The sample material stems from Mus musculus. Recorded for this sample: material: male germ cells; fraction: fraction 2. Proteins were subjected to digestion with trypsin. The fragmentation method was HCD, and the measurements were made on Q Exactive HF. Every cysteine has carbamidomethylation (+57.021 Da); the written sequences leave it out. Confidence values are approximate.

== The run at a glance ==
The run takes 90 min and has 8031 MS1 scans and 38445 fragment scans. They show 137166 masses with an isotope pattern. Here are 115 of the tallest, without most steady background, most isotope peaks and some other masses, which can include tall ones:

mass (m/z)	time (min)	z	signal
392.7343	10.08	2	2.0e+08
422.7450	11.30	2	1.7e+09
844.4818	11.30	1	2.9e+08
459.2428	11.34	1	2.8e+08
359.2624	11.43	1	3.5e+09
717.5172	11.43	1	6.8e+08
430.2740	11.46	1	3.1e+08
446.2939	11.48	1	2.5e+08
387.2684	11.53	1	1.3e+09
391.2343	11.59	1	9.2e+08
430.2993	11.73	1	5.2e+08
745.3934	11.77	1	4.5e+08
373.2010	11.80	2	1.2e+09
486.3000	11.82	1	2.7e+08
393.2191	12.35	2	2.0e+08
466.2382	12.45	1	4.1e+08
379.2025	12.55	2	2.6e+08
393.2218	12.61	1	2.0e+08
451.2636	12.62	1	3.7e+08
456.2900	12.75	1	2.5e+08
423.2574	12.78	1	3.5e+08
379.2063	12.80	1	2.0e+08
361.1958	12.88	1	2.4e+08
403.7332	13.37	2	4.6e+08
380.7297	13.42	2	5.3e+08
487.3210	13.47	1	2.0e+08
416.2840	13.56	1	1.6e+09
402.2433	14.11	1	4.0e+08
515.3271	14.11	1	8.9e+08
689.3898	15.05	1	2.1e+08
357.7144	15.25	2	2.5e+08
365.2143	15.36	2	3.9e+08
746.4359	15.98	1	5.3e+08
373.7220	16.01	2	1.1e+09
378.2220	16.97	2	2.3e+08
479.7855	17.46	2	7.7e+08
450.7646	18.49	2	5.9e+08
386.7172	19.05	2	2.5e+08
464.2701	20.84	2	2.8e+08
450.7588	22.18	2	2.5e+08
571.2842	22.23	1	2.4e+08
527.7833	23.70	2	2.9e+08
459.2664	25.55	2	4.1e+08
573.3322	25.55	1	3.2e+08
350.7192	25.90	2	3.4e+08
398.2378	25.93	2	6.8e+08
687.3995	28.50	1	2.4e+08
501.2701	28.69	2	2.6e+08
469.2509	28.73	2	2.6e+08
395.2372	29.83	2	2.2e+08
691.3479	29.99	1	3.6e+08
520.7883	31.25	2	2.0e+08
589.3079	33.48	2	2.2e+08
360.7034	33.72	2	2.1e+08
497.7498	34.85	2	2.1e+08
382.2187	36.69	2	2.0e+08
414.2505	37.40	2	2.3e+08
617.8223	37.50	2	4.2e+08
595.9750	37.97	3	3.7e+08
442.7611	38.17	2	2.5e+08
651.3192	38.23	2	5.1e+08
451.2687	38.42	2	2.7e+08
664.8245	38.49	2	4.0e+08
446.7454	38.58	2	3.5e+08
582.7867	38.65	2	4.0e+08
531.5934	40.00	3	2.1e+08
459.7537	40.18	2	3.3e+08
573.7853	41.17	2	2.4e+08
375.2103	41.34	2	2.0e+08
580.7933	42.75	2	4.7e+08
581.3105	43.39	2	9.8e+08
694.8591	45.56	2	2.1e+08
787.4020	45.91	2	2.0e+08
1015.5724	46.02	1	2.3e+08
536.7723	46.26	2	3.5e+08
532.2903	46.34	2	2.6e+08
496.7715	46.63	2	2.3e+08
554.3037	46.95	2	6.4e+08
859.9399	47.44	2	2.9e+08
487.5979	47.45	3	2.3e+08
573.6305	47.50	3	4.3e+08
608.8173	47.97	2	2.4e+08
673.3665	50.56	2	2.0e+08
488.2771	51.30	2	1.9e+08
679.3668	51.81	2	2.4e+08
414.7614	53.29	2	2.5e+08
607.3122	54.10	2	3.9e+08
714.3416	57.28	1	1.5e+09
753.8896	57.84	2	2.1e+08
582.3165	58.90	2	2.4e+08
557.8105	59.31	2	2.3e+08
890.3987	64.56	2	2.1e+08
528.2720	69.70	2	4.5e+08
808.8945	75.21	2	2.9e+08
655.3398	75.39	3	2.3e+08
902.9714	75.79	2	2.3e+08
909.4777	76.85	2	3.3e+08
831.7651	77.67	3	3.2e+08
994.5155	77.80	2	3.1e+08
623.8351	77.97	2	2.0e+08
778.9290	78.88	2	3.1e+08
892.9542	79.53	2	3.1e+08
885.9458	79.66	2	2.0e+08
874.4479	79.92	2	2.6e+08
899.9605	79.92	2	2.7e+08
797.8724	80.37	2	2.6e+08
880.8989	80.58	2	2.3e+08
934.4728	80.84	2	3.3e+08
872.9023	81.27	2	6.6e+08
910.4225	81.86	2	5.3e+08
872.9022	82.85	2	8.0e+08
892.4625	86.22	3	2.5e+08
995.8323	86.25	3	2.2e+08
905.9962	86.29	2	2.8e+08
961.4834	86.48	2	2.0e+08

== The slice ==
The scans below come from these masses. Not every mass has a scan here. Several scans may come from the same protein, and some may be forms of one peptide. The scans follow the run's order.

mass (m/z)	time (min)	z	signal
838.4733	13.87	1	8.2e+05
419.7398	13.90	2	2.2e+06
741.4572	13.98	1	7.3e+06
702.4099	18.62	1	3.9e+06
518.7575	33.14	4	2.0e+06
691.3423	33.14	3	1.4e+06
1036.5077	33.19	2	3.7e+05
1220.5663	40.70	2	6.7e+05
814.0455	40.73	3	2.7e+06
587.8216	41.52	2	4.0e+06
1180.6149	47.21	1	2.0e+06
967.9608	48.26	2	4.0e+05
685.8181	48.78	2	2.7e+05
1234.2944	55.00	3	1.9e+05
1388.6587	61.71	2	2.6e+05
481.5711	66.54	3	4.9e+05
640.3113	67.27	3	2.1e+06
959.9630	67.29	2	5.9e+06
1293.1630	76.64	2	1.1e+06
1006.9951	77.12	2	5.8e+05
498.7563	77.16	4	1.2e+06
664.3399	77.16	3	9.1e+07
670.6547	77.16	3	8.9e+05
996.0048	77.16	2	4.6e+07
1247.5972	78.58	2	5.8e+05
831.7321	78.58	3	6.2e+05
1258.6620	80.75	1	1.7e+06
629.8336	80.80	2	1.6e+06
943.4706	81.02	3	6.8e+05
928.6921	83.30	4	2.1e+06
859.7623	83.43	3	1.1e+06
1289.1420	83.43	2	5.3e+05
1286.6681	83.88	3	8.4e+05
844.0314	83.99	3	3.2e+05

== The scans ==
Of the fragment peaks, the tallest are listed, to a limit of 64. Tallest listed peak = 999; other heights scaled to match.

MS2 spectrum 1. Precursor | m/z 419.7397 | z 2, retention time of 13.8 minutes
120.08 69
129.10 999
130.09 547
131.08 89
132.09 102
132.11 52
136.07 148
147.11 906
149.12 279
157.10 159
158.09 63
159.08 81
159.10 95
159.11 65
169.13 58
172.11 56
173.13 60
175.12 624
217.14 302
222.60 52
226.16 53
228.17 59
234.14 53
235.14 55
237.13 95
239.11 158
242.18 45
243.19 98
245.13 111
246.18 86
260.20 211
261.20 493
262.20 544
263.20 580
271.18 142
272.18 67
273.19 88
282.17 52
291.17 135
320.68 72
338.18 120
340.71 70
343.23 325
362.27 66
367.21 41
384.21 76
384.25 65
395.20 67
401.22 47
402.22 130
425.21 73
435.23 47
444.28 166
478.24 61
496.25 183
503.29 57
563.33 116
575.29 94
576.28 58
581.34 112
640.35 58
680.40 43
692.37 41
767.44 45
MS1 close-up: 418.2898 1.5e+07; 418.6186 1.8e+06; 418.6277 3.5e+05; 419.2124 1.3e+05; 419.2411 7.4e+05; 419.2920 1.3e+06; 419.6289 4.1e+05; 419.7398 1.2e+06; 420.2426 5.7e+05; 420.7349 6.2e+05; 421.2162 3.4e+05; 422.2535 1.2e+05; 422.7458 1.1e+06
Best hit: ASVHTPVK
Confidence: firm
From: Arf-GAP with coiled-coil, ANK repeat and PH domain-containing protein 2 (Acap2, Q6ZQK5)
Fragment assignments: {"129.10": "y1-H2O", "147.11": "y1", "130.09": "y1-NH3", "343.23": "y3", "496.25": "b5", "444.28": "y4", "291.17": "y5(2+)", "338.18": "VHT internal", "563.33": "y5-H2O", "581.34": "y5", "575.29": "b6-H2O", "131.08": "a2", "246.18": "y2", "159.08": "b2", "425.21": "SVHT internal", "340.71": "y6(2+)", "395.20": "b4", "478.24": "b5-H2O", "228.17": "y2-H2O", "282.17": "y5-H2O(2+)", "435.23": "VHTP internal", "767.44": "y7", "680.40": "y6", "367.21": "a4", "692.37": "b7"}

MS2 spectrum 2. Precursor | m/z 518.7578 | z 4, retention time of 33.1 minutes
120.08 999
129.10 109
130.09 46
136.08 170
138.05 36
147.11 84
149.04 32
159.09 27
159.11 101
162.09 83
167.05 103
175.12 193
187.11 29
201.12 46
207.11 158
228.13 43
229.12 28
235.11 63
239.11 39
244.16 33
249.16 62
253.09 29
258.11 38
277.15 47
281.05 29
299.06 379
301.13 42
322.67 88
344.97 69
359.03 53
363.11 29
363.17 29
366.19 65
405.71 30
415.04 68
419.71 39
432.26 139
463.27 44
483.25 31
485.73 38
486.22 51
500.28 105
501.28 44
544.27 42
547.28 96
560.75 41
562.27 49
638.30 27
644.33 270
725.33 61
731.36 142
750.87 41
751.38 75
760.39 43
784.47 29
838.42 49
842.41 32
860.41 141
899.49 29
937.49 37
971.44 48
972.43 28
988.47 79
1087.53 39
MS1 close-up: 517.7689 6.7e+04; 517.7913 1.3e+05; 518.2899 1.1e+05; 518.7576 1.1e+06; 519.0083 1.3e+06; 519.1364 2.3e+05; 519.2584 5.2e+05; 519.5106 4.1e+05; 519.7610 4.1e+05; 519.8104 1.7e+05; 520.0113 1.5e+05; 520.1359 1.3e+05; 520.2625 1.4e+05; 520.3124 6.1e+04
Best hit: FSVTHHYLVQESPDKER
Confidence: firm
From: Rab3 GTPase-activating protein catalytic subunit (Rab3gap1, Q80UJ7)
Fragment assignments: {"120.08": "immonium F", "644.33": "y5", "175.12": "y1", "136.08": "immonium Y", "207.11": "a2", "731.36": "y6", "860.41": "y7", "432.26": "y3", "159.11": "SV-CO internal", "547.28": "y4", "322.67": "y5(2+)", "988.47": "y8", "366.19": "y6(2+)", "235.11": "b2", "249.16": "YL-CO internal", "486.22": "y8-NH3(2+)", "971.44": "y8-NH3", "277.15": "YL internal", "201.12": "VT internal", "228.13": "VQ internal", "544.27": "y9(2+)", "301.13": "HY internal", "750.87": "y12(2+)", "1087.53": "y9", "239.11": "TH internal", "258.11": "QE internal", "485.73": "y8-H2O(2+)", "187.11": "SV internal"}

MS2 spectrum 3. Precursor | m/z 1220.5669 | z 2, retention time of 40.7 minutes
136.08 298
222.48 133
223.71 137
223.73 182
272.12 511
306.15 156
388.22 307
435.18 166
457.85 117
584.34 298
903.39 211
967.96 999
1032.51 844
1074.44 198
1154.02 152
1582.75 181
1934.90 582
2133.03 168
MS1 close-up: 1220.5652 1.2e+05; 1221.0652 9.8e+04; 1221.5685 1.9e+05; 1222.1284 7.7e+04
Best hit: EAAYAPPASGNQNHPGMYPVSGPK
Confidence: good
From: Lipoma-preferred partner homolog (Lpp, Q8BFW7)
Fragment assignments: {"967.96": "y19(2+)", "1032.51": "y10", "1934.90": "y19", "272.12": "b3", "388.22": "y4", "136.08": "immonium Y", "584.34": "y6", "1582.75": "y15", "435.18": "b4", "306.15": "AAY internal"}

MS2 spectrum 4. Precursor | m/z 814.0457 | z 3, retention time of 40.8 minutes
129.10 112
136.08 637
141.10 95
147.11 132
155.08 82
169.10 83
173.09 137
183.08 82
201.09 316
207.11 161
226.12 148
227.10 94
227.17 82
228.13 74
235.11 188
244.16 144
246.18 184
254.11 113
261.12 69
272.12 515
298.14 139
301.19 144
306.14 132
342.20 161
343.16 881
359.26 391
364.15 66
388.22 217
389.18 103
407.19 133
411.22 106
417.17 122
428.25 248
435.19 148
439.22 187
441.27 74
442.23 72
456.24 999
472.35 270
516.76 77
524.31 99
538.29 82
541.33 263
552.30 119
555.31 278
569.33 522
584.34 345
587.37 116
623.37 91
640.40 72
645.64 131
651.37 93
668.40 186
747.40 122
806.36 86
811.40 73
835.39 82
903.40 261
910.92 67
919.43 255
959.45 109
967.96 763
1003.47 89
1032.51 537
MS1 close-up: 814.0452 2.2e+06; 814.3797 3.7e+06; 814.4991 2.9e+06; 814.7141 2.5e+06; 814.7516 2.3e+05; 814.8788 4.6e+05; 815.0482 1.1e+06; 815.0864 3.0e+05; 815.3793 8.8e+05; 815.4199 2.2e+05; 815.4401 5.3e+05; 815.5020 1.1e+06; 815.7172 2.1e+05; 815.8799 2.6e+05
Same neutral mass as scan 3, at another charge and at about the same time. The peaks in common include scan 3's b3, b4, y4, y6, y10 and y19(2+).
Best hit: EAAYAPPASGNQNHPGMYPVSGPK
Confidence: firm
From: Lipoma-preferred partner homolog (Lpp, Q8BFW7)
Fragment assignments: {"967.96": "y19(2+)", "136.08": "immonium Y", "1032.51": "y10", "272.12": "b3", "584.34": "y6", "201.09": "b2", "919.43": "y18(2+)", "388.22": "y4", "435.19": "b4", "244.16": "y2", "301.19": "y3", "173.09": "a2", "407.19": "a4", "306.14": "AAY internal", "147.11": "y1", "747.40": "y7", "417.17": "b4-H2O", "254.11": "b3-H2O", "129.10": "y1-H2O", "959.45": "y19-NH3(2+)", "1003.47": "y20(2+)", "183.08": "b2-H2O", "835.39": "y16(2+)", "516.76": "y10(2+)", "910.92": "y18-NH3(2+)"}

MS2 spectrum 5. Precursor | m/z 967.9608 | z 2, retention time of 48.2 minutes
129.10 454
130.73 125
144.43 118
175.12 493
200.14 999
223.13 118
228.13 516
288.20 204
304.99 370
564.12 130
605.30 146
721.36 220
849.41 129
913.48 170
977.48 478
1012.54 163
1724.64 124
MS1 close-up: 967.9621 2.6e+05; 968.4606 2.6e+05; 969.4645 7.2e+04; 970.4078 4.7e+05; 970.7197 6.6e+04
Best hit: NITGTDEQVQQAM[Oxidation]QSLR
Confidence: good
From: Pseudouridylate synthase 7 homolog (Pus7, Q91VU7)
Fragment assignments: {"200.14": "a2", "228.13": "b2", "175.12": "y1", "977.48": "y8", "721.36": "y6", "288.20": "y2", "913.48": "y8-CH4SO", "1012.54": "y9-CH4SO", "849.41": "y7"}

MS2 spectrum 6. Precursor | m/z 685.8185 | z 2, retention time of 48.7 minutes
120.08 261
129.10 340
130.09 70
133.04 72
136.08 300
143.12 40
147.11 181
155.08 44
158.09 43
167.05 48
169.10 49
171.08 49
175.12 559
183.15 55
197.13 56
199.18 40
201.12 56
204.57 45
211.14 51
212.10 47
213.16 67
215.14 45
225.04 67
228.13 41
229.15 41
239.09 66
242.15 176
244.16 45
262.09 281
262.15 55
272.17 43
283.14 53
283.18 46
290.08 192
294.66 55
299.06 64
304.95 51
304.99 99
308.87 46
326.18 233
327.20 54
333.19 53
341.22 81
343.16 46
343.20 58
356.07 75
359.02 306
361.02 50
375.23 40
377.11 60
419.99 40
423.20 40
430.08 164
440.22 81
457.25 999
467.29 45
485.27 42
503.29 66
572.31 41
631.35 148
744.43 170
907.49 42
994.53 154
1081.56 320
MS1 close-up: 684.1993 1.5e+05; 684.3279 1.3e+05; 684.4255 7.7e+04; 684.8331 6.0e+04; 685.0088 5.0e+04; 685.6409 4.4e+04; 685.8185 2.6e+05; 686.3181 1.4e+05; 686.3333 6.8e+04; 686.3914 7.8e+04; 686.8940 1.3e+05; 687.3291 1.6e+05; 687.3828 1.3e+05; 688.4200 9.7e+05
Best hit: CESSYLQQLSR
Confidence: firm
From: Intron Large complex component GCFC2 (Gcfc2, Q8BKT3)
Fragment assignments: {"175.12": "y1", "1081.56": "y9", "136.08": "immonium Y", "262.09": "a2", "290.08": "b2", "744.43": "y6", "994.53": "y8", "631.35": "y5", "133.04": "a1", "503.29": "y4", "377.11": "b3", "262.15": "y2", "158.09": "y1-NH3", "907.49": "y7", "485.27": "y4-H2O", "375.23": "y3"}

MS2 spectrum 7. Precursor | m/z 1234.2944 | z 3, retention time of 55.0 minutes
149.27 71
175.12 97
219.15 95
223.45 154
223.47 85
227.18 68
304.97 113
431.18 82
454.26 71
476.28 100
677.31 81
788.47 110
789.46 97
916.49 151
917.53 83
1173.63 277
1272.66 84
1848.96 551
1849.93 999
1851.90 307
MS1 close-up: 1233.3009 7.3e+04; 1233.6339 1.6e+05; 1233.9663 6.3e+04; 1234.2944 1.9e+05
Best hit: no reliable match

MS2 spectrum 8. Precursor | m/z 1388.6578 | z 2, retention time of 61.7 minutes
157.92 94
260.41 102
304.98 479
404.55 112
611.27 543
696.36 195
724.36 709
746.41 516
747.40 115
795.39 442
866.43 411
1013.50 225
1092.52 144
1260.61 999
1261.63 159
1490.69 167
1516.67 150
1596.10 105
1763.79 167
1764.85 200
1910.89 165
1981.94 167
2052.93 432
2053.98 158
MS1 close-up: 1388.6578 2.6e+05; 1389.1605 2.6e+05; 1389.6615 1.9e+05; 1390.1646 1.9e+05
Best hit: LSSGEHIAAFCLTEPASGSDAASIQTR
Confidence: good
From: Complex I assembly factor ACAD9, mitochondrial (Acad9, Q8JZN5)
Fragment assignments: {"1260.61": "y13", "724.36": "b7", "611.27": "b6", "746.41": "y7", "795.39": "b8", "2052.93": "y20", "866.43": "b9", "1013.50": "b10", "696.36": "a7", "1490.69": "y15", "1763.79": "y17", "1981.94": "y19", "1910.89": "y18", "1092.52": "y11"}

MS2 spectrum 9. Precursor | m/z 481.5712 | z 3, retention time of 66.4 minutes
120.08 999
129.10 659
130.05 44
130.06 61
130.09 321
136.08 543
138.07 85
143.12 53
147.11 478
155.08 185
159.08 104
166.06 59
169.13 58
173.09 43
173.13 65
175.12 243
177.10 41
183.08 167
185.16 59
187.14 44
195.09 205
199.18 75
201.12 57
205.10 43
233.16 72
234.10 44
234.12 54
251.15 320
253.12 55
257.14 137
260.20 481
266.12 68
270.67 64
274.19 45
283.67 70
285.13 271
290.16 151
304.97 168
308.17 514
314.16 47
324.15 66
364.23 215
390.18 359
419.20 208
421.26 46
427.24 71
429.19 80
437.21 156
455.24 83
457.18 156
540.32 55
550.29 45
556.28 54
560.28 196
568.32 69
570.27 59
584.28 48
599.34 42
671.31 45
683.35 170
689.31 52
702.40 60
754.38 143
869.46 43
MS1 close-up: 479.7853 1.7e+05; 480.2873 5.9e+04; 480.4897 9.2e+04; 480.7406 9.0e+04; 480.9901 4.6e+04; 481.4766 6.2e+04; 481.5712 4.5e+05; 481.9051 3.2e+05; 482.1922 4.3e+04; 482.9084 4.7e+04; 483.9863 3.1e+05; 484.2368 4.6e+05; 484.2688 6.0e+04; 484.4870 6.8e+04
Best hit: no reliable match

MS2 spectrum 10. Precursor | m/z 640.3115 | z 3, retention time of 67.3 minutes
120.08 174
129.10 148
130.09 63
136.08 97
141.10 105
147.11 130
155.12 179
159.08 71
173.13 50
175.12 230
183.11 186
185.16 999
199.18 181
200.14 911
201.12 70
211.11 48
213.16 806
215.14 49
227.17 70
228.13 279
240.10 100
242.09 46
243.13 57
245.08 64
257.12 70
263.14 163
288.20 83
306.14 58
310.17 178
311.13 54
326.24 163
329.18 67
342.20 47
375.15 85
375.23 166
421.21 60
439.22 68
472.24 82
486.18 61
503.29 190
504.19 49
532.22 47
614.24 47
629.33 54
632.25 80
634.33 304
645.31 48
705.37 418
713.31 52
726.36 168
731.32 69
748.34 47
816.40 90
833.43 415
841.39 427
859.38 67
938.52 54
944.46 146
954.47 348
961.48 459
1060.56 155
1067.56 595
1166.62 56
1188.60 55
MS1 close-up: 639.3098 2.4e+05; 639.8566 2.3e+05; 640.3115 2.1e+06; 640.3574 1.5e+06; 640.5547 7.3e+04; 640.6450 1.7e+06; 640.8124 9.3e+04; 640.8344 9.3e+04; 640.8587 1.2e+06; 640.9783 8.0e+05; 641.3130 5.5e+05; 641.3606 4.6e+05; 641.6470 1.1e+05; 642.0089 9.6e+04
Compared with scan 5, the neutral mass is about 15.99 Da lighter. Recurring here: scan 5's b2, y1 and y2. Moved by the same mass: scan 5's y6 to 705.37, y7 to 833.43, y8 to 961.48.
Best hit: NITGTDEQVQQAMQSLR
Confidence: firm
From: Pseudouridylate synthase 7 homolog (Pus7, Q91VU7)
Fragment assignments: {"200.14": "a2", "961.48": "y8", "705.37": "y6", "833.43": "y7", "634.33": "y5", "228.13": "b2", "175.12": "y1", "503.29": "y4", "375.23": "y3", "1060.56": "y9", "944.46": "y8-NH3", "816.40": "y7-NH3", "375.15": "TGTD internal", "288.20": "y2", "472.24": "y8-H2O(2+)", "731.32": "b7", "859.38": "b8", "329.18": "b3", "1188.60": "y10", "713.31": "b7-H2O", "211.11": "b2-NH3"}
Likely interfering peptide: IVLLDSSLEYK, 2+, precursor 640.36. Ions: y1 147.11, b2 213.16, y2 310.17, b3 326.24, y3 439.22, y6 726.36, y7 841.39, y8 954.47, y9 1067.56

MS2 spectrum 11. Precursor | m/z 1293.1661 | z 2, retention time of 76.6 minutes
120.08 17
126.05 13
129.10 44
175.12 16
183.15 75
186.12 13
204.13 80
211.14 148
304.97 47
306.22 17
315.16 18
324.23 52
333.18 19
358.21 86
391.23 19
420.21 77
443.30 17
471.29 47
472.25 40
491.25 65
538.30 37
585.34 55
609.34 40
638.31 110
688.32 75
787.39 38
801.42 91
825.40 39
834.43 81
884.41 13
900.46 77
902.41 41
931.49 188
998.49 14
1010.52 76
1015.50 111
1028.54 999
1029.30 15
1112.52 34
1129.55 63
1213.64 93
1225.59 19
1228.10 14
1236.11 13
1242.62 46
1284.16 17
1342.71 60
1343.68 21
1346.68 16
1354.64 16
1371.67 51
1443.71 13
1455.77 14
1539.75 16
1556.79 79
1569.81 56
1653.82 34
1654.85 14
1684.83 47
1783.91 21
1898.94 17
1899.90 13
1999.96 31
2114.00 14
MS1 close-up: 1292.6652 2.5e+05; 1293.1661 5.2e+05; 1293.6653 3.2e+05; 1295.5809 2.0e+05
Best hit: IPLFNTDVDNLEGKPPPVFASEGK isolated at M+1
Confidence: firm
From: Pseudouridylate synthase 7 homolog (Pus7, Q91VU7)
Fragment assignments: {"1028.54": "y10", "931.49": "y9", "211.14": "b2", "1015.50": "b9", "638.31": "y6", "1213.64": "y12", "801.42": "b7", "358.21": "PLF internal", "834.43": "y8", "204.13": "y2", "1556.79": "b14", "420.21": "y4", "1010.52": "y10-H2O", "183.15": "a2", "688.32": "PLFNTD internal", "491.25": "y5", "1129.55": "b10", "1342.71": "y13", "1569.81": "y15", "585.34": "b5", "324.23": "b3", "1371.67": "b12", "1684.83": "y16", "471.29": "b4", "1242.62": "b11", "129.10": "y1-H2O", "472.25": "PLFN internal", "609.34": "PPPVFA internal", "538.30": "PPPVF internal", "1112.52": "b10-NH3", "1653.82": "b15", "1999.96": "y19", "1783.91": "y17", "1343.68": "a12", "333.18": "y3", "391.23": "PPPV internal", "1225.59": "b11-NH3", "315.16": "y3-H2O", "1284.16": "precursor-NH3(2+)", "1898.94": "y18", "306.22": "b3-H2O", "443.30": "a4", "120.08": "immonium F", "1354.64": "b12-NH3", "1539.75": "b14-NH3", "2114.00": "y20", "998.49": "b9-NH3", "1455.77": "y14", "1236.11": "y23(2+)", "186.12": "y2-H2O"}

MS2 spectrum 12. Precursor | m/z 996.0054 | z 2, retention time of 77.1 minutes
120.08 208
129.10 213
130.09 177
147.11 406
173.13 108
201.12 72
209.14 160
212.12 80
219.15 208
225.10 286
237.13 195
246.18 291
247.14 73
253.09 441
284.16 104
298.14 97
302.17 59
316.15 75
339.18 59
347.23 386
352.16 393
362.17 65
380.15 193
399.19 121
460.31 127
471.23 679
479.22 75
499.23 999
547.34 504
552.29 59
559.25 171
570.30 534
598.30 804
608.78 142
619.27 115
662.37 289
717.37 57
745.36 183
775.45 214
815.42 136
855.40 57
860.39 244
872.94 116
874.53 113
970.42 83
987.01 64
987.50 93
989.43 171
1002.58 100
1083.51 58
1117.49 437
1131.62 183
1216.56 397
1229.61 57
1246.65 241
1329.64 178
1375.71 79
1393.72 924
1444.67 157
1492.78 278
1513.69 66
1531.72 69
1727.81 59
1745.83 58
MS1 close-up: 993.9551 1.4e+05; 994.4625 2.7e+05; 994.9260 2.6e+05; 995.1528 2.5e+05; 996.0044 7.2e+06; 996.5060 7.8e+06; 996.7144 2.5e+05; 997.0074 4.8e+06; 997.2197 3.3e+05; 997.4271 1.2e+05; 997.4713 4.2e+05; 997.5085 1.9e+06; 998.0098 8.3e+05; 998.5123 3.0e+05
Best hit: FVDHVFDEQVIDSLTVK
Confidence: firm
From: Dolichyl-diphosphooligosaccharide--protein glycosyltransferase subunit 1 (Rpn1, Q91YQ5)
Fragment assignments: {"499.23": "b4", "1393.72": "y12", "598.30": "b5", "471.23": "a4", "570.30": "a5", "547.34": "y5", "253.09": "DH internal", "1117.49": "b9", "147.11": "y1", "1216.56": "b10", "352.16": "VDH internal", "347.23": "y3", "246.18": "y2", "662.37": "y6", "225.10": "DH-CO internal", "1492.78": "y13", "860.39": "b7", "1246.65": "y11", "775.45": "y7", "129.10": "y1-H2O", "120.08": "immonium F", "219.15": "a2", "237.13": "HV internal", "745.36": "b6", "1131.62": "y10", "1329.64": "b11", "130.09": "y1-NH3", "559.25": "b9(2+)", "989.43": "b8", "209.14": "HV-CO internal", "1444.67": "b12", "608.78": "b10(2+)", "815.42": "y14(2+)", "460.31": "y4", "872.94": "y15(2+)", "874.53": "y8", "173.13": "SL-CO internal", "284.16": "SLT-H2O internal", "1002.58": "y9", "298.14": "IDS-H2O internal", "987.50": "precursor-NH3(2+)", "1375.71": "y12-H2O", "316.15": "IDS internal", "247.14": "b2", "201.12": "SL internal", "1513.69": "b13-H2O", "362.17": "b3", "1727.81": "b15-H2O", "302.17": "SLT internal", "1745.83": "b15", "1229.61": "y11-NH3", "717.37": "a6"}

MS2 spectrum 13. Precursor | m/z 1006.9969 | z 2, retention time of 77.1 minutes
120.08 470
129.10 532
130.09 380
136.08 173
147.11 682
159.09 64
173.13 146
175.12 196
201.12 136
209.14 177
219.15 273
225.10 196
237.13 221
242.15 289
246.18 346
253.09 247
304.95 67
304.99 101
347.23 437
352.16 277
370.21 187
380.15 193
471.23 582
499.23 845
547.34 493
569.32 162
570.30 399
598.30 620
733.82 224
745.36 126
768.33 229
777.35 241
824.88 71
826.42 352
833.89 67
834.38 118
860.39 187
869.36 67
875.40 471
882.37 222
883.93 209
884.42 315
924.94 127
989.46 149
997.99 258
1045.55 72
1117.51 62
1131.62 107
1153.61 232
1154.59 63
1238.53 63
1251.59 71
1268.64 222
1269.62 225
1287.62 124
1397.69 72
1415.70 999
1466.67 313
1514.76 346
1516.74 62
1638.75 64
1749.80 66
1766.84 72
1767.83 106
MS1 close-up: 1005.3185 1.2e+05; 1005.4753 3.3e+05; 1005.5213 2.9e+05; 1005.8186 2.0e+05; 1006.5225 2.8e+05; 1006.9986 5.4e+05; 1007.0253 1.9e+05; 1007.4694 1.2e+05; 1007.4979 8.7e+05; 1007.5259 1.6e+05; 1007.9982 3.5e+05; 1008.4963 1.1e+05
Against scan 12, the neutral mass is about 21.98 Da heavier. Recurring here: that scan's b5, b6, b7, b9, y1, y2, y3 and y5. Shifted by that mass: that scan's b12 to 1466.67, b15 to 1767.83, y10 to 1153.61, y11 to 1268.64, y12 to 1415.70.
Best hit: FVDHVFDEQVIDSLTVK with a sodium ion in place of a proton (+21.982 Da) (unlocalised)
Confidence: good
From: Dolichyl-diphosphooligosaccharide--protein glycosyltransferase subunit 1 (Rpn1, Q91YQ5)
Fragment assignments: {"1415.70": "y12", "499.23": "b4", "147.11": "y1", "598.30": "b5", "471.23": "a4", "129.10": "y1-H2O", "547.34": "y5", "875.40": "b15-H2O(2+)", "120.08": "immonium F", "347.23": "y3", "570.30": "a5", "130.09": "y1-NH3", "826.42": "y14(2+)", "246.18": "y2", "1514.76": "y13", "884.42": "b15(2+)", "1466.67": "b12", "352.16": "VDH internal", "219.15": "a2", "997.99": "precursor-H2O(2+)", "253.09": "DH internal", "777.35": "b13(2+)", "1153.61": "y10", "768.33": "b13-H2O(2+)", "733.82": "b12(2+)", "1268.64": "y11", "237.13": "HV internal", "883.93": "y15(2+)", "225.10": "DH-CO internal", "860.39": "b7", "209.14": "HV-CO internal", "173.13": "SL-CO internal", "201.12": "SL internal", "924.94": "b16-H2O(2+)", "745.36": "b6", "834.38": "b14(2+) 13C", "1767.83": "b15", "1397.69": "y12-H2O", "1766.84": "y15", "824.88": "b14-H2O(2+)", "1251.59": "y11-NH3", "833.89": "b14(2+)", "1749.80": "b15-H2O", "1117.51": "b9"}

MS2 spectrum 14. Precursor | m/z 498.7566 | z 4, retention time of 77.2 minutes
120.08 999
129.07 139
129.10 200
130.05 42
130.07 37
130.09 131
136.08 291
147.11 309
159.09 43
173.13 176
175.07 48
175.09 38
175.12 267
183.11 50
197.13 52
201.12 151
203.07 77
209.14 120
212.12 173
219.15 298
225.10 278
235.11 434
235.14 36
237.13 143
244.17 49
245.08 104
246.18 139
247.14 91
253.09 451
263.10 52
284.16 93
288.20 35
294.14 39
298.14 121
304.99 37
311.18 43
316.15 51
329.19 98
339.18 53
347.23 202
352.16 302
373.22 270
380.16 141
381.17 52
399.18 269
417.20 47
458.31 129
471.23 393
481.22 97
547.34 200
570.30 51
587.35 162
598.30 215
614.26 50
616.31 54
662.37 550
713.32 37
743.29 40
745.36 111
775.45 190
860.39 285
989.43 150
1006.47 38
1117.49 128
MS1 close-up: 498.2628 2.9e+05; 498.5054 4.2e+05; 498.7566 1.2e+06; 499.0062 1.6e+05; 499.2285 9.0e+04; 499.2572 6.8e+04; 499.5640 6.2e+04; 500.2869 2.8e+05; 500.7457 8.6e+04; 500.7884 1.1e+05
Best hit: FVDHVFDEQVIDSLTVK isolated at M+1
Confidence: firm
From: Dolichyl-diphosphooligosaccharide--protein glycosyltransferase subunit 1 (Rpn1, Q91YQ5)
Fragment assignments: {"120.08": "immonium F", "662.37": "y6", "253.09": "DH internal", "235.11": "FD-CO internal", "147.11": "y1", "352.16": "VDH internal", "219.15": "a2", "860.39": "b7", "225.10": "DH-CO internal", "598.30": "b5", "347.23": "y3", "547.34": "y5", "129.10": "y1-H2O", "775.45": "y7", "173.13": "SL-CO internal", "201.12": "SL internal", "989.43": "b8", "237.13": "HV internal", "246.18": "y2", "130.09": "y1-NH3", "1117.49": "b9", "298.14": "IDS-H2O internal", "209.14": "HV-CO internal", "745.36": "b6", "245.08": "DE internal", "481.22": "b4-H2O", "247.14": "b2", "203.07": "DS internal", "263.10": "FD internal", "316.15": "IDS internal", "570.30": "a5", "183.11": "SL-H2O internal", "175.07": "DS-CO internal", "417.20": "DSLT internal"}

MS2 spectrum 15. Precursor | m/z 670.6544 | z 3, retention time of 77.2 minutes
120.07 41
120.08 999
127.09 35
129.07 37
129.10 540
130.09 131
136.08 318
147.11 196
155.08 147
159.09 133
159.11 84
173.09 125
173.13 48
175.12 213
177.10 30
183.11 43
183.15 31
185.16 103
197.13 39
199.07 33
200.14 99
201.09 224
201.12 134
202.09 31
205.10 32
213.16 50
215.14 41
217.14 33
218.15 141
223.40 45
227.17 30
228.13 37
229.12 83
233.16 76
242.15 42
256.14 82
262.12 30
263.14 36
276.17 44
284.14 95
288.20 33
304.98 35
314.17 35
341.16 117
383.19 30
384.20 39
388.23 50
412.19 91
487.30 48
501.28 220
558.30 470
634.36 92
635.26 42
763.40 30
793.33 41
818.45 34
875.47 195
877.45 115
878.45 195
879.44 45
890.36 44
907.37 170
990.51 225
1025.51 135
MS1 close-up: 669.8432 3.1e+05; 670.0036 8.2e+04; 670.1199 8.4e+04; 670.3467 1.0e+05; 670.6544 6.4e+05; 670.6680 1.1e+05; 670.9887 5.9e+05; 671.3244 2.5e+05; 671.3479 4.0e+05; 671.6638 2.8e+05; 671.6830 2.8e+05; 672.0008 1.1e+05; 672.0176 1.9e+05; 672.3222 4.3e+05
Best hit: FKEN[Deamidated]DASNIDGFLGPWAK
Confidence: good
From: Pre-mRNA-processing factor 17 (Cdc40, Q9DC48)
Fragment assignments: {"120.08": "immonium F", "129.10": "y1-H2O", "558.30": "y5", "990.51": "y9", "501.28": "y4", "147.11": "y1", "875.47": "y8", "907.37": "b8", "155.08": "GP internal", "218.15": "y2", "201.12": "y2-NH3", "159.09": "immonium W", "130.09": "y1-NH3", "341.16": "GPW internal", "200.14": "y2-H2O", "284.14": "PW internal", "412.19": "GPWA internal", "229.12": "ID internal", "256.14": "PW-CO internal", "890.36": "b8-NH3", "276.17": "b2", "635.26": "b5", "793.33": "b7", "228.13": "NI internal", "127.09": "GP-CO internal", "818.45": "y7", "205.10": "GF internal", "177.10": "GF-CO internal"}

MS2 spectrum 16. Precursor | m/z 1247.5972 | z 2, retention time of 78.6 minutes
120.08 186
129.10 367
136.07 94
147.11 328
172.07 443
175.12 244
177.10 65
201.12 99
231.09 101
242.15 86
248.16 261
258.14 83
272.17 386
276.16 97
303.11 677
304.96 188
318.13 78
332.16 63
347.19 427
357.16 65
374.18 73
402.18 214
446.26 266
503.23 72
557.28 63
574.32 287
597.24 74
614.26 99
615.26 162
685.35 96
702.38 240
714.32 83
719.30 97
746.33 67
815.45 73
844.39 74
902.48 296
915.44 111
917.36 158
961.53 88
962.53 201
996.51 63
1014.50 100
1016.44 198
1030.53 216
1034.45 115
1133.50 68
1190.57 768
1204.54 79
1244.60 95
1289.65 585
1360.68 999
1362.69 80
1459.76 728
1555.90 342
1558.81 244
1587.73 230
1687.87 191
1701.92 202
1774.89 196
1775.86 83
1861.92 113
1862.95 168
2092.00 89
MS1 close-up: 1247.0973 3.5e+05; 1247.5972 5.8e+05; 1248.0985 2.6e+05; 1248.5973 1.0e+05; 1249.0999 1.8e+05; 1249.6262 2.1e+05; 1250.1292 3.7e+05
Best hit: GNMVTESSEVVAVCQSLQQVAEK isolated at M+1
Confidence: firm
From: MMS19 nucleotide excision repair protein homolog (Mms19, Q9D071)
Fragment assignments: {"1360.68": "y12", "1190.57": "y10", "1459.76": "y13", "303.11": "b3", "1289.65": "y11", "172.07": "b2", "347.19": "y3", "129.10": "y1-H2O", "147.11": "y1", "902.48": "y8", "574.32": "y5", "446.26": "y4", "1558.81": "y14", "702.38": "y6", "1030.53": "y9", "402.18": "b4", "1016.44": "b10-H2O", "1774.89": "y16", "1687.87": "y15", "615.26": "b6-H2O 13C", "917.36": "b9-H2O", "1034.45": "b10", "1861.92": "y17", "231.09": "TE internal", "201.12": "VT internal", "614.26": "b6-H2O", "276.16": "y2", "719.30": "b7", "685.35": "y6-NH3", "2092.00": "y19", "242.15": "LQ internal", "258.14": "y2-H2O", "1204.54": "b12", "815.45": "y7", "374.18": "a4", "503.23": "b5", "1133.50": "b11", "557.28": "y5-NH3", "332.16": "MVT internal"}

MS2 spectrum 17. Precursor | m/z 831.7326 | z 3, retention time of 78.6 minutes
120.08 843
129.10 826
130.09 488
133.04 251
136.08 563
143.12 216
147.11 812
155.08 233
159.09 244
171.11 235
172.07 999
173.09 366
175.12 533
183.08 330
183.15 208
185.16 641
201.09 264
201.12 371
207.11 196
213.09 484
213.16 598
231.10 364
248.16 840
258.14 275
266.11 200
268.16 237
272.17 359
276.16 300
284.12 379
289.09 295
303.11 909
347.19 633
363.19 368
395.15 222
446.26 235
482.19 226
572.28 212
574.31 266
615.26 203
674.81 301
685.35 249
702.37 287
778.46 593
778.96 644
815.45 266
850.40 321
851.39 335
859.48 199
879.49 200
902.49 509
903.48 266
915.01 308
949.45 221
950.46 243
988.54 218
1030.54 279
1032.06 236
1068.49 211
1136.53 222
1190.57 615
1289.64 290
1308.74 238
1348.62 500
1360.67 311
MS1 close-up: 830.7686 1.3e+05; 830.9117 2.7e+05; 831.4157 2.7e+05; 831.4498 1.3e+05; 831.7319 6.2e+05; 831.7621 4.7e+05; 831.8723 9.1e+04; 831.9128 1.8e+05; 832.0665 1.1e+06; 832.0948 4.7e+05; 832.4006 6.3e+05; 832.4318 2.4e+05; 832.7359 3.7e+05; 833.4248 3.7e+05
Best hit: GNMVTESSEVVAVCQSLQQVAEK
Confidence: firm
From: MMS19 nucleotide excision repair protein homolog (Mms19, Q9D071)
Fragment assignments: {"172.07": "b2", "303.11": "b3", "129.10": "y1-H2O", "147.11": "y1", "347.19": "y3", "1190.57": "y10", "902.49": "y8", "130.09": "y1-NH3", "1360.67": "y12", "276.16": "y2", "1289.64": "y11", "702.37": "y6", "1030.54": "y9", "258.14": "y2-H2O", "815.45": "y7", "574.31": "y5", "133.04": "immonium C(cam)", "685.35": "y6-NH3", "446.26": "y4"}

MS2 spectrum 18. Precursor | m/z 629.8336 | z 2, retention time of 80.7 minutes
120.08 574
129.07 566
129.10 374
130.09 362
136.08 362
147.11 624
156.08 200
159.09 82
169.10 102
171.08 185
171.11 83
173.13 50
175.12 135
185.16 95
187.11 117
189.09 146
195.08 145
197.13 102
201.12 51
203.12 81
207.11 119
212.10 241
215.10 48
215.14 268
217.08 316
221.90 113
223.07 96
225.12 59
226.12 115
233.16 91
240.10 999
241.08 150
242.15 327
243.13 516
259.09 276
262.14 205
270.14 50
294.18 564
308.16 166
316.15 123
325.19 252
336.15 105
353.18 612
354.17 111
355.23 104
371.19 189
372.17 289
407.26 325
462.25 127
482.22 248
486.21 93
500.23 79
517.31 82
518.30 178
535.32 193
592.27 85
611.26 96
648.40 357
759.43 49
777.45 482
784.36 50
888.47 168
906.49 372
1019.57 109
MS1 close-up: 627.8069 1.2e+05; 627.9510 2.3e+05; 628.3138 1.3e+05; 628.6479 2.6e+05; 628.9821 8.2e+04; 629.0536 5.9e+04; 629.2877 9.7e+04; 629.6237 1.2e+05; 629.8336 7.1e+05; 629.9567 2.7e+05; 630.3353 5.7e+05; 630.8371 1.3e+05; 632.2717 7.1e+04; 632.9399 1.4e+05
Best hit: [Gln->pyro-Glu]-QQLEELQLFK
Confidence: firm
From: Pseudouridylate synthase 7 homolog (Pus7, Q91VU7)
Fragment assignments: {"240.10": "b2", "147.11": "y1", "353.18": "b3", "120.08": "immonium F", "294.18": "y2", "243.13": "LE internal", "777.45": "y6", "129.10": "y1-H2O", "906.49": "y7", "130.09": "y1-NH3", "648.40": "y5", "242.15": "QL internal", "407.26": "y3", "372.17": "LEE internal", "259.09": "EE internal", "215.14": "LE-CO internal", "325.19": "a3", "482.22": "b4", "212.10": "a2", "535.32": "y4", "371.19": "QLE internal", "518.30": "y4-NH3", "888.47": "y7-H2O", "241.08": "EE-H2O internal", "1019.57": "y8", "336.15": "b3-NH3", "355.23": "LQL internal", "611.26": "b5", "223.07": "b2-NH3", "517.31": "y4-H2O", "500.23": "QLEE internal", "225.12": "LE-H2O internal", "759.43": "y6-H2O"}

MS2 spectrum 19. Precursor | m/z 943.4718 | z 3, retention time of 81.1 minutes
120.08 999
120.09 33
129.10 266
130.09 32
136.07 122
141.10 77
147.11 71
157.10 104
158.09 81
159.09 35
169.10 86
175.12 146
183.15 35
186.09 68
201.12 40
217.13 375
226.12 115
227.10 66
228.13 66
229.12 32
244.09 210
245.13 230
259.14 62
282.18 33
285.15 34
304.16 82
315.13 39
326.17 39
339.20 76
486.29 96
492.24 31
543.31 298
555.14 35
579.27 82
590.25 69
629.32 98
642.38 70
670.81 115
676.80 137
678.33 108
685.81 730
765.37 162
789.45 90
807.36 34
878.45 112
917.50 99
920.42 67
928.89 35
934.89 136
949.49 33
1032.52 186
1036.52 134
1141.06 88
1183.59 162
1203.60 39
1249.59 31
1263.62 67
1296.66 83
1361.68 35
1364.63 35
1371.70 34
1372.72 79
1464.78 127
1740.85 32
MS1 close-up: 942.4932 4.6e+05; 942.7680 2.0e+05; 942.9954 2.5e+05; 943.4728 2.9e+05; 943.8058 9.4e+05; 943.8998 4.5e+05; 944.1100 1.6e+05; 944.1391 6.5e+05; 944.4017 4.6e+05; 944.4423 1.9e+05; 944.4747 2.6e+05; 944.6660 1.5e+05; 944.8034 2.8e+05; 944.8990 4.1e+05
Best hit: GVFPFPEVSQHELSEIN[Deamidated]QFVGPLEK
Confidence: firm
From: Complex I assembly factor ACAD9, mitochondrial (Acad9, Q8JZN5)
Fragment assignments: {"120.08": "immonium F", "543.31": "y5", "129.10": "a2", "1032.52": "y9", "157.10": "b2", "917.50": "y8", "629.32": "y11-NH3(2+)", "486.29": "y4", "789.45": "y7", "1141.06": "y20(2+)", "304.16": "b3", "147.11": "y1", "642.38": "y6", "326.17": "PEV internal", "1361.68": "y12", "130.09": "y1-NH3", "1740.85": "y15"}

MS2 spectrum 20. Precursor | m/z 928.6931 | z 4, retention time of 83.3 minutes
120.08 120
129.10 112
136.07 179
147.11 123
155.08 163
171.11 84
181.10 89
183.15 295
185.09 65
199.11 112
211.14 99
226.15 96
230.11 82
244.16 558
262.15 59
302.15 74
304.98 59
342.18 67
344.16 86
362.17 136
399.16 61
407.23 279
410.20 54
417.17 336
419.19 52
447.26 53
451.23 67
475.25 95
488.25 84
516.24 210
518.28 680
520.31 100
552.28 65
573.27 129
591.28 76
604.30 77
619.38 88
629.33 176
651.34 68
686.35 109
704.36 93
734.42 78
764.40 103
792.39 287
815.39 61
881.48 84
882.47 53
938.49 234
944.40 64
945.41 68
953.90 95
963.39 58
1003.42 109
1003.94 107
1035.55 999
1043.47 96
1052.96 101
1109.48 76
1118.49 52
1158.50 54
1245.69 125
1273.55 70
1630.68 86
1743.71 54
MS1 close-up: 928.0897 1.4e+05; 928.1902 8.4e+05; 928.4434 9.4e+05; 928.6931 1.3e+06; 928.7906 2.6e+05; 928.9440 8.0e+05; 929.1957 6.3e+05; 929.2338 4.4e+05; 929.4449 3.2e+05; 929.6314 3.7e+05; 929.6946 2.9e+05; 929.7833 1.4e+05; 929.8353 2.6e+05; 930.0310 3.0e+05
Best hit: GATPTYIEEDDVDNYSIHDVVMPLPGFDVIYPK isolated at M+2
Confidence: good
From: Pseudouridylate synthase 7 homolog (Pus7, Q91VU7)
Fragment assignments: {"1035.55": "y9", "518.28": "y9(2+)", "244.16": "y2", "417.17": "PGFD internal", "183.15": "PL-CO internal", "407.23": "y3", "938.49": "y8", "516.24": "PGFDV internal", "136.07": "immonium Y", "629.33": "PGFDVI internal", "155.08": "PG internal", "362.17": "PTY internal", "573.27": "b6-H2O", "1245.69": "y11", "147.11": "y1", "120.08": "immonium F", "129.10": "y1-H2O", "199.11": "TP internal", "686.35": "b7-H2O", "520.31": "y4", "211.14": "PL internal", "226.15": "y2-H2O", "475.25": "PTYI internal", "704.36": "b7", "181.10": "TP-H2O internal", "619.38": "y5", "344.16": "PTY-H2O internal", "171.11": "TP-CO internal", "881.48": "y7", "230.11": "b3", "604.30": "PTYIE internal", "591.28": "b6", "1109.48": "b20-NH3(2+)", "302.15": "PGF internal", "1273.55": "b12-H2O", "451.23": "HDVV internal", "342.18": "MPL internal", "815.39": "b8-H2O", "410.20": "b5-H2O", "1158.50": "b21-H2O(2+)"}

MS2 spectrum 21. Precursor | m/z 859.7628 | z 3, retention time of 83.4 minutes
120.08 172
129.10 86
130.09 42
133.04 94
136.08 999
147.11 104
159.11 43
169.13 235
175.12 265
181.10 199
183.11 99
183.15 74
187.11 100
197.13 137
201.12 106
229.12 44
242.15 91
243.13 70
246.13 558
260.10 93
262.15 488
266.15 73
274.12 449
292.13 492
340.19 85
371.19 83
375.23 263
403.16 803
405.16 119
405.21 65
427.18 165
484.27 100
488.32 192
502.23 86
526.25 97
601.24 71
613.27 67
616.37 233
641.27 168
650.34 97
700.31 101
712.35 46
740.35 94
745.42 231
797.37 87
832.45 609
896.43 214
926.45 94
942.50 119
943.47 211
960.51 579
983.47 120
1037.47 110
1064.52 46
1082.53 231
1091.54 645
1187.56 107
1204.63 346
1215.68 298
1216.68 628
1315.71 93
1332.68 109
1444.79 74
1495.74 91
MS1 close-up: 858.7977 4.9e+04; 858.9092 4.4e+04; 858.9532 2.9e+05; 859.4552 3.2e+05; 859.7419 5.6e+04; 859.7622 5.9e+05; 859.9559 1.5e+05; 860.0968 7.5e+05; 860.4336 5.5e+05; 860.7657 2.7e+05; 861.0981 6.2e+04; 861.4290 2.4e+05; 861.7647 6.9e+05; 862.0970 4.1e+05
Best hit: VSPVN[Deamidated]DVDVGVYQLMQSEQLLSR
Confidence: good
From: Charged multivesicular body protein 7 (Chmp7, Q8R1T1)
Fragment assignments: {"136.08": "immonium Y", "1091.54": "y9", "832.45": "y7", "960.51": "y8", "292.13": "YQ internal", "262.15": "y2", "1204.63": "y10", "175.12": "y1", "375.23": "y3", "169.13": "PV-CO internal", "616.37": "y5", "745.42": "y6", "1082.53": "b11", "943.47": "y8-NH3", "488.32": "y4", "641.27": "PVN[Deamidated]DVD internal", "427.18": "PVN[Deamidated]D internal", "197.13": "PV internal", "983.47": "b10", "942.50": "y8-H2O", "1332.68": "y11", "201.12": "LS internal", "187.11": "b2", "484.27": "EQLL internal", "183.11": "LS-H2O internal", "526.25": "PVN[Deamidated]DV internal", "926.45": "b9", "260.10": "MQ internal", "1495.74": "y12", "242.15": "QL internal", "371.19": "EQL internal", "266.15": "b3-H2O", "613.27": "b6", "712.35": "b7", "1064.52": "b11-H2O", "159.11": "a2"}

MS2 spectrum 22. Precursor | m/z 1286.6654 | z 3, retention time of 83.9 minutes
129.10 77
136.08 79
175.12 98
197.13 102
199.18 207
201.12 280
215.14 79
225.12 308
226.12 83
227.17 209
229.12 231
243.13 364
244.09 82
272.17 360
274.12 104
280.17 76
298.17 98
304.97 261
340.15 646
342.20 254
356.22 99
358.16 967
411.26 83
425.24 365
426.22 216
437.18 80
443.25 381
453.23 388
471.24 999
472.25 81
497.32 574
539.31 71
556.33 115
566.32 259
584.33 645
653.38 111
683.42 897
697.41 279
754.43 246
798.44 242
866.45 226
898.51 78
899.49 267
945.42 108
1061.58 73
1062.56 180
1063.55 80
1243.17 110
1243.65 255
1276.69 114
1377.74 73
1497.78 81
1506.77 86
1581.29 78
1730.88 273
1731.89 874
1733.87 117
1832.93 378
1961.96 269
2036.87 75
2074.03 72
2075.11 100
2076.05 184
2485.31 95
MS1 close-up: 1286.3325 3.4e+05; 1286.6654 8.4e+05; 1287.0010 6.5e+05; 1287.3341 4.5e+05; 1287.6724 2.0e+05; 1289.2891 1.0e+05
Best hit: ELDILLQDTTTEPLSLLETPQETTLYTN[Deamidated]SVPKPR isolated at M+1
Confidence: good
From: Charged multivesicular body protein 7 (Chmp7, Q8R1T1)
Fragment assignments: {"471.24": "b4", "358.16": "b3", "683.42": "y6", "1731.89": "y15", "340.15": "b3-H2O", "584.33": "b5", "497.32": "y4", "453.23": "b4-H2O", "443.25": "a4", "1832.93": "y16", "243.13": "b2", "272.17": "y2", "225.12": "b2-H2O", "201.12": "LS internal", "697.41": "b6", "1961.96": "y17", "899.49": "y8", "566.32": "b5-H2O", "1243.65": "b11", "342.20": "LDI internal", "798.44": "y7", "229.12": "LD internal", "866.45": "y15(2+)", "227.17": "IL internal", "199.18": "IL-CO internal", "1062.56": "y9", "556.33": "a5", "1276.69": "y11", "653.38": "PLSLLE internal", "1243.17": "y22(2+)", "197.13": "VP internal", "356.22": "LLE internal", "175.12": "y1", "298.17": "PLS internal", "2485.31": "y22", "1506.77": "y13", "226.12": "PQ internal", "411.26": "PLSL internal", "244.09": "QD internal", "215.14": "a2", "136.08": "immonium Y", "280.17": "PLS-H2O internal", "1377.74": "y12"}

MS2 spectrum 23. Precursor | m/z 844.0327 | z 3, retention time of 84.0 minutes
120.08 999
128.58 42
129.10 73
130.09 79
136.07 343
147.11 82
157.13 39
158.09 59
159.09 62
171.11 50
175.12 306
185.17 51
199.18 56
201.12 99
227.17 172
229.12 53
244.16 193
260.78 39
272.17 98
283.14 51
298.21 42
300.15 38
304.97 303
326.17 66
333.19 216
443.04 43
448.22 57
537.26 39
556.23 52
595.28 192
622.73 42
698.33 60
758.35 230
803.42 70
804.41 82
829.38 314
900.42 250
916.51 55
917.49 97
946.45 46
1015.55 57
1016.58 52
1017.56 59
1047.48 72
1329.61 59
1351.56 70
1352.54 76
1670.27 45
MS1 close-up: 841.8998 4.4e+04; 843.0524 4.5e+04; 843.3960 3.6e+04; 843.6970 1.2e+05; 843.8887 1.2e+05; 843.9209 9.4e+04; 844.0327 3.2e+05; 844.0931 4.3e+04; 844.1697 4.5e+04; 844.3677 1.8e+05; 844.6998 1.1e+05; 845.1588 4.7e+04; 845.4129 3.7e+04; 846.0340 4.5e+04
Best hit: ILAPDM[Oxidation]FTESDDMFAAYFDSAR isolated at M+1
Confidence: fair
Next best: ILAPDMFTESDDM[Oxidation]FAAYFDSAR isolated at M+1 - speculative
From: Serine/threonine-protein kinase PRP4 homolog (Prp4k, Q61136)
Fragment assignments under the best match: {"120.08": "immonium F", "136.07": "immonium Y", "829.38": "y7", "175.12": "y1", "900.42": "y8", "758.35": "y6", "333.19": "y3", "595.28": "y5", "227.17": "b2", "1047.48": "y9", "1351.56": "b12", "158.09": "y1-NH3", "448.22": "y4", "199.18": "a2", "298.21": "b3"}

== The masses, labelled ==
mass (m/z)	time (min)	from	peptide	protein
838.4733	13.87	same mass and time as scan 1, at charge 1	ASVHTPVK	Acap2
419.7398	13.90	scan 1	ASVHTPVK	Acap2
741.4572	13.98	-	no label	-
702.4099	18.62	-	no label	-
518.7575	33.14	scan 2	FSVTHHYLVQESPDKER	Rab3gap1
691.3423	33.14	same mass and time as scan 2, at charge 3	FSVTHHYLVQESPDKER	Rab3gap1
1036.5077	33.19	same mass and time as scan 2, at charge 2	FSVTHHYLVQESPDKER	Rab3gap1
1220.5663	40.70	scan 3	EAAYAPPASGNQNHPGMYPVSGPK	Lpp
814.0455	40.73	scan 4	EAAYAPPASGNQNHPGMYPVSGPK	Lpp
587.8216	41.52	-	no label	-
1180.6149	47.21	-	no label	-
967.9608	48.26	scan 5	NITGTDEQVQQAM[Oxidation]QSLR	Pus7
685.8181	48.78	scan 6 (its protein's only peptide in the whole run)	CESSYLQQLSR	Gcfc2 (rests on one peptide)
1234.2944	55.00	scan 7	no label	-
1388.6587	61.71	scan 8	LSSGEHIAAFCLTEPASGSDAASIQTR	Acad9
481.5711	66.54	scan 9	no label	-
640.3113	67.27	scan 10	NITGTDEQVQQAMQSLR	Pus7
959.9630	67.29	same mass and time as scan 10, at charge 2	NITGTDEQVQQAMQSLR	Pus7
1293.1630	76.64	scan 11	IPLFNTDVDNLEGKPPPVFASEGK isolated at M+1	Pus7
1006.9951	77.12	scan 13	FVDHVFDEQVIDSLTVK with a sodium ion in place of a proton (+21.982 Da) (unlocalised)	Rpn1
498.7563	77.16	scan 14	FVDHVFDEQVIDSLTVK isolated at M+1	Rpn1
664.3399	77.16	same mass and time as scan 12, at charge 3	FVDHVFDEQVIDSLTVK	Rpn1
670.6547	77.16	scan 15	FKEN[Deamidated]DASNIDGFLGPWAK	Cdc40
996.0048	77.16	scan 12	FVDHVFDEQVIDSLTVK	Rpn1
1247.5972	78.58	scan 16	GNMVTESSEVVAVCQSLQQVAEK isolated at M+1	Mms19
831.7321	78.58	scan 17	GNMVTESSEVVAVCQSLQQVAEK	Mms19
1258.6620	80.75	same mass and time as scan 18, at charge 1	[Gln->pyro-Glu]-QQLEELQLFK	Pus7
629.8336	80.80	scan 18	[Gln->pyro-Glu]-QQLEELQLFK	Pus7
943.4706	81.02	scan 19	GVFPFPEVSQHELSEIN[Deamidated]QFVGPLEK	Acad9
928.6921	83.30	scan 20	GATPTYIEEDDVDNYSIHDVVMPLPGFDVIYPK isolated at M+2	Pus7
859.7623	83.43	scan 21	VSPVN[Deamidated]DVDVGVYQLMQSEQLLSR	Chmp7
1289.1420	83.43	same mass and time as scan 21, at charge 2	VSPVN[Deamidated]DVDVGVYQLMQSEQLLSR	Chmp7
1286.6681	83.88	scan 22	ELDILLQDTTTEPLSLLETPQETTLYTN[Deamidated]SVPKPR isolated at M+1	Chmp7
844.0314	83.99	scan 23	ILAPDM[Oxidation]FTESDDMFAAYFDSAR isolated at M+1 (site uncertain)	Prp4k

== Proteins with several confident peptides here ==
- Scans 5, 10, 11, 18 and 20: 4 peptides of Pseudouridylate synthase 7 homolog (Pus7, Q91VU7). These scans cover residues 176-185, 350-366, 507-539 and 595-618 of its 660 residues.
- Scans 8 and 19: 2 peptides of Complex I assembly factor ACAD9, mitochondrial (Acad9, Q8JZN5). These scans cover residues 56-80 and 173-199 of its 625 residues.
- Scans 21 and 22: 2 peptides of Charged multivesicular body protein 7 (Chmp7, Q8R1T1). These scans cover residues 231-253 and 383-416 of its 451 residues.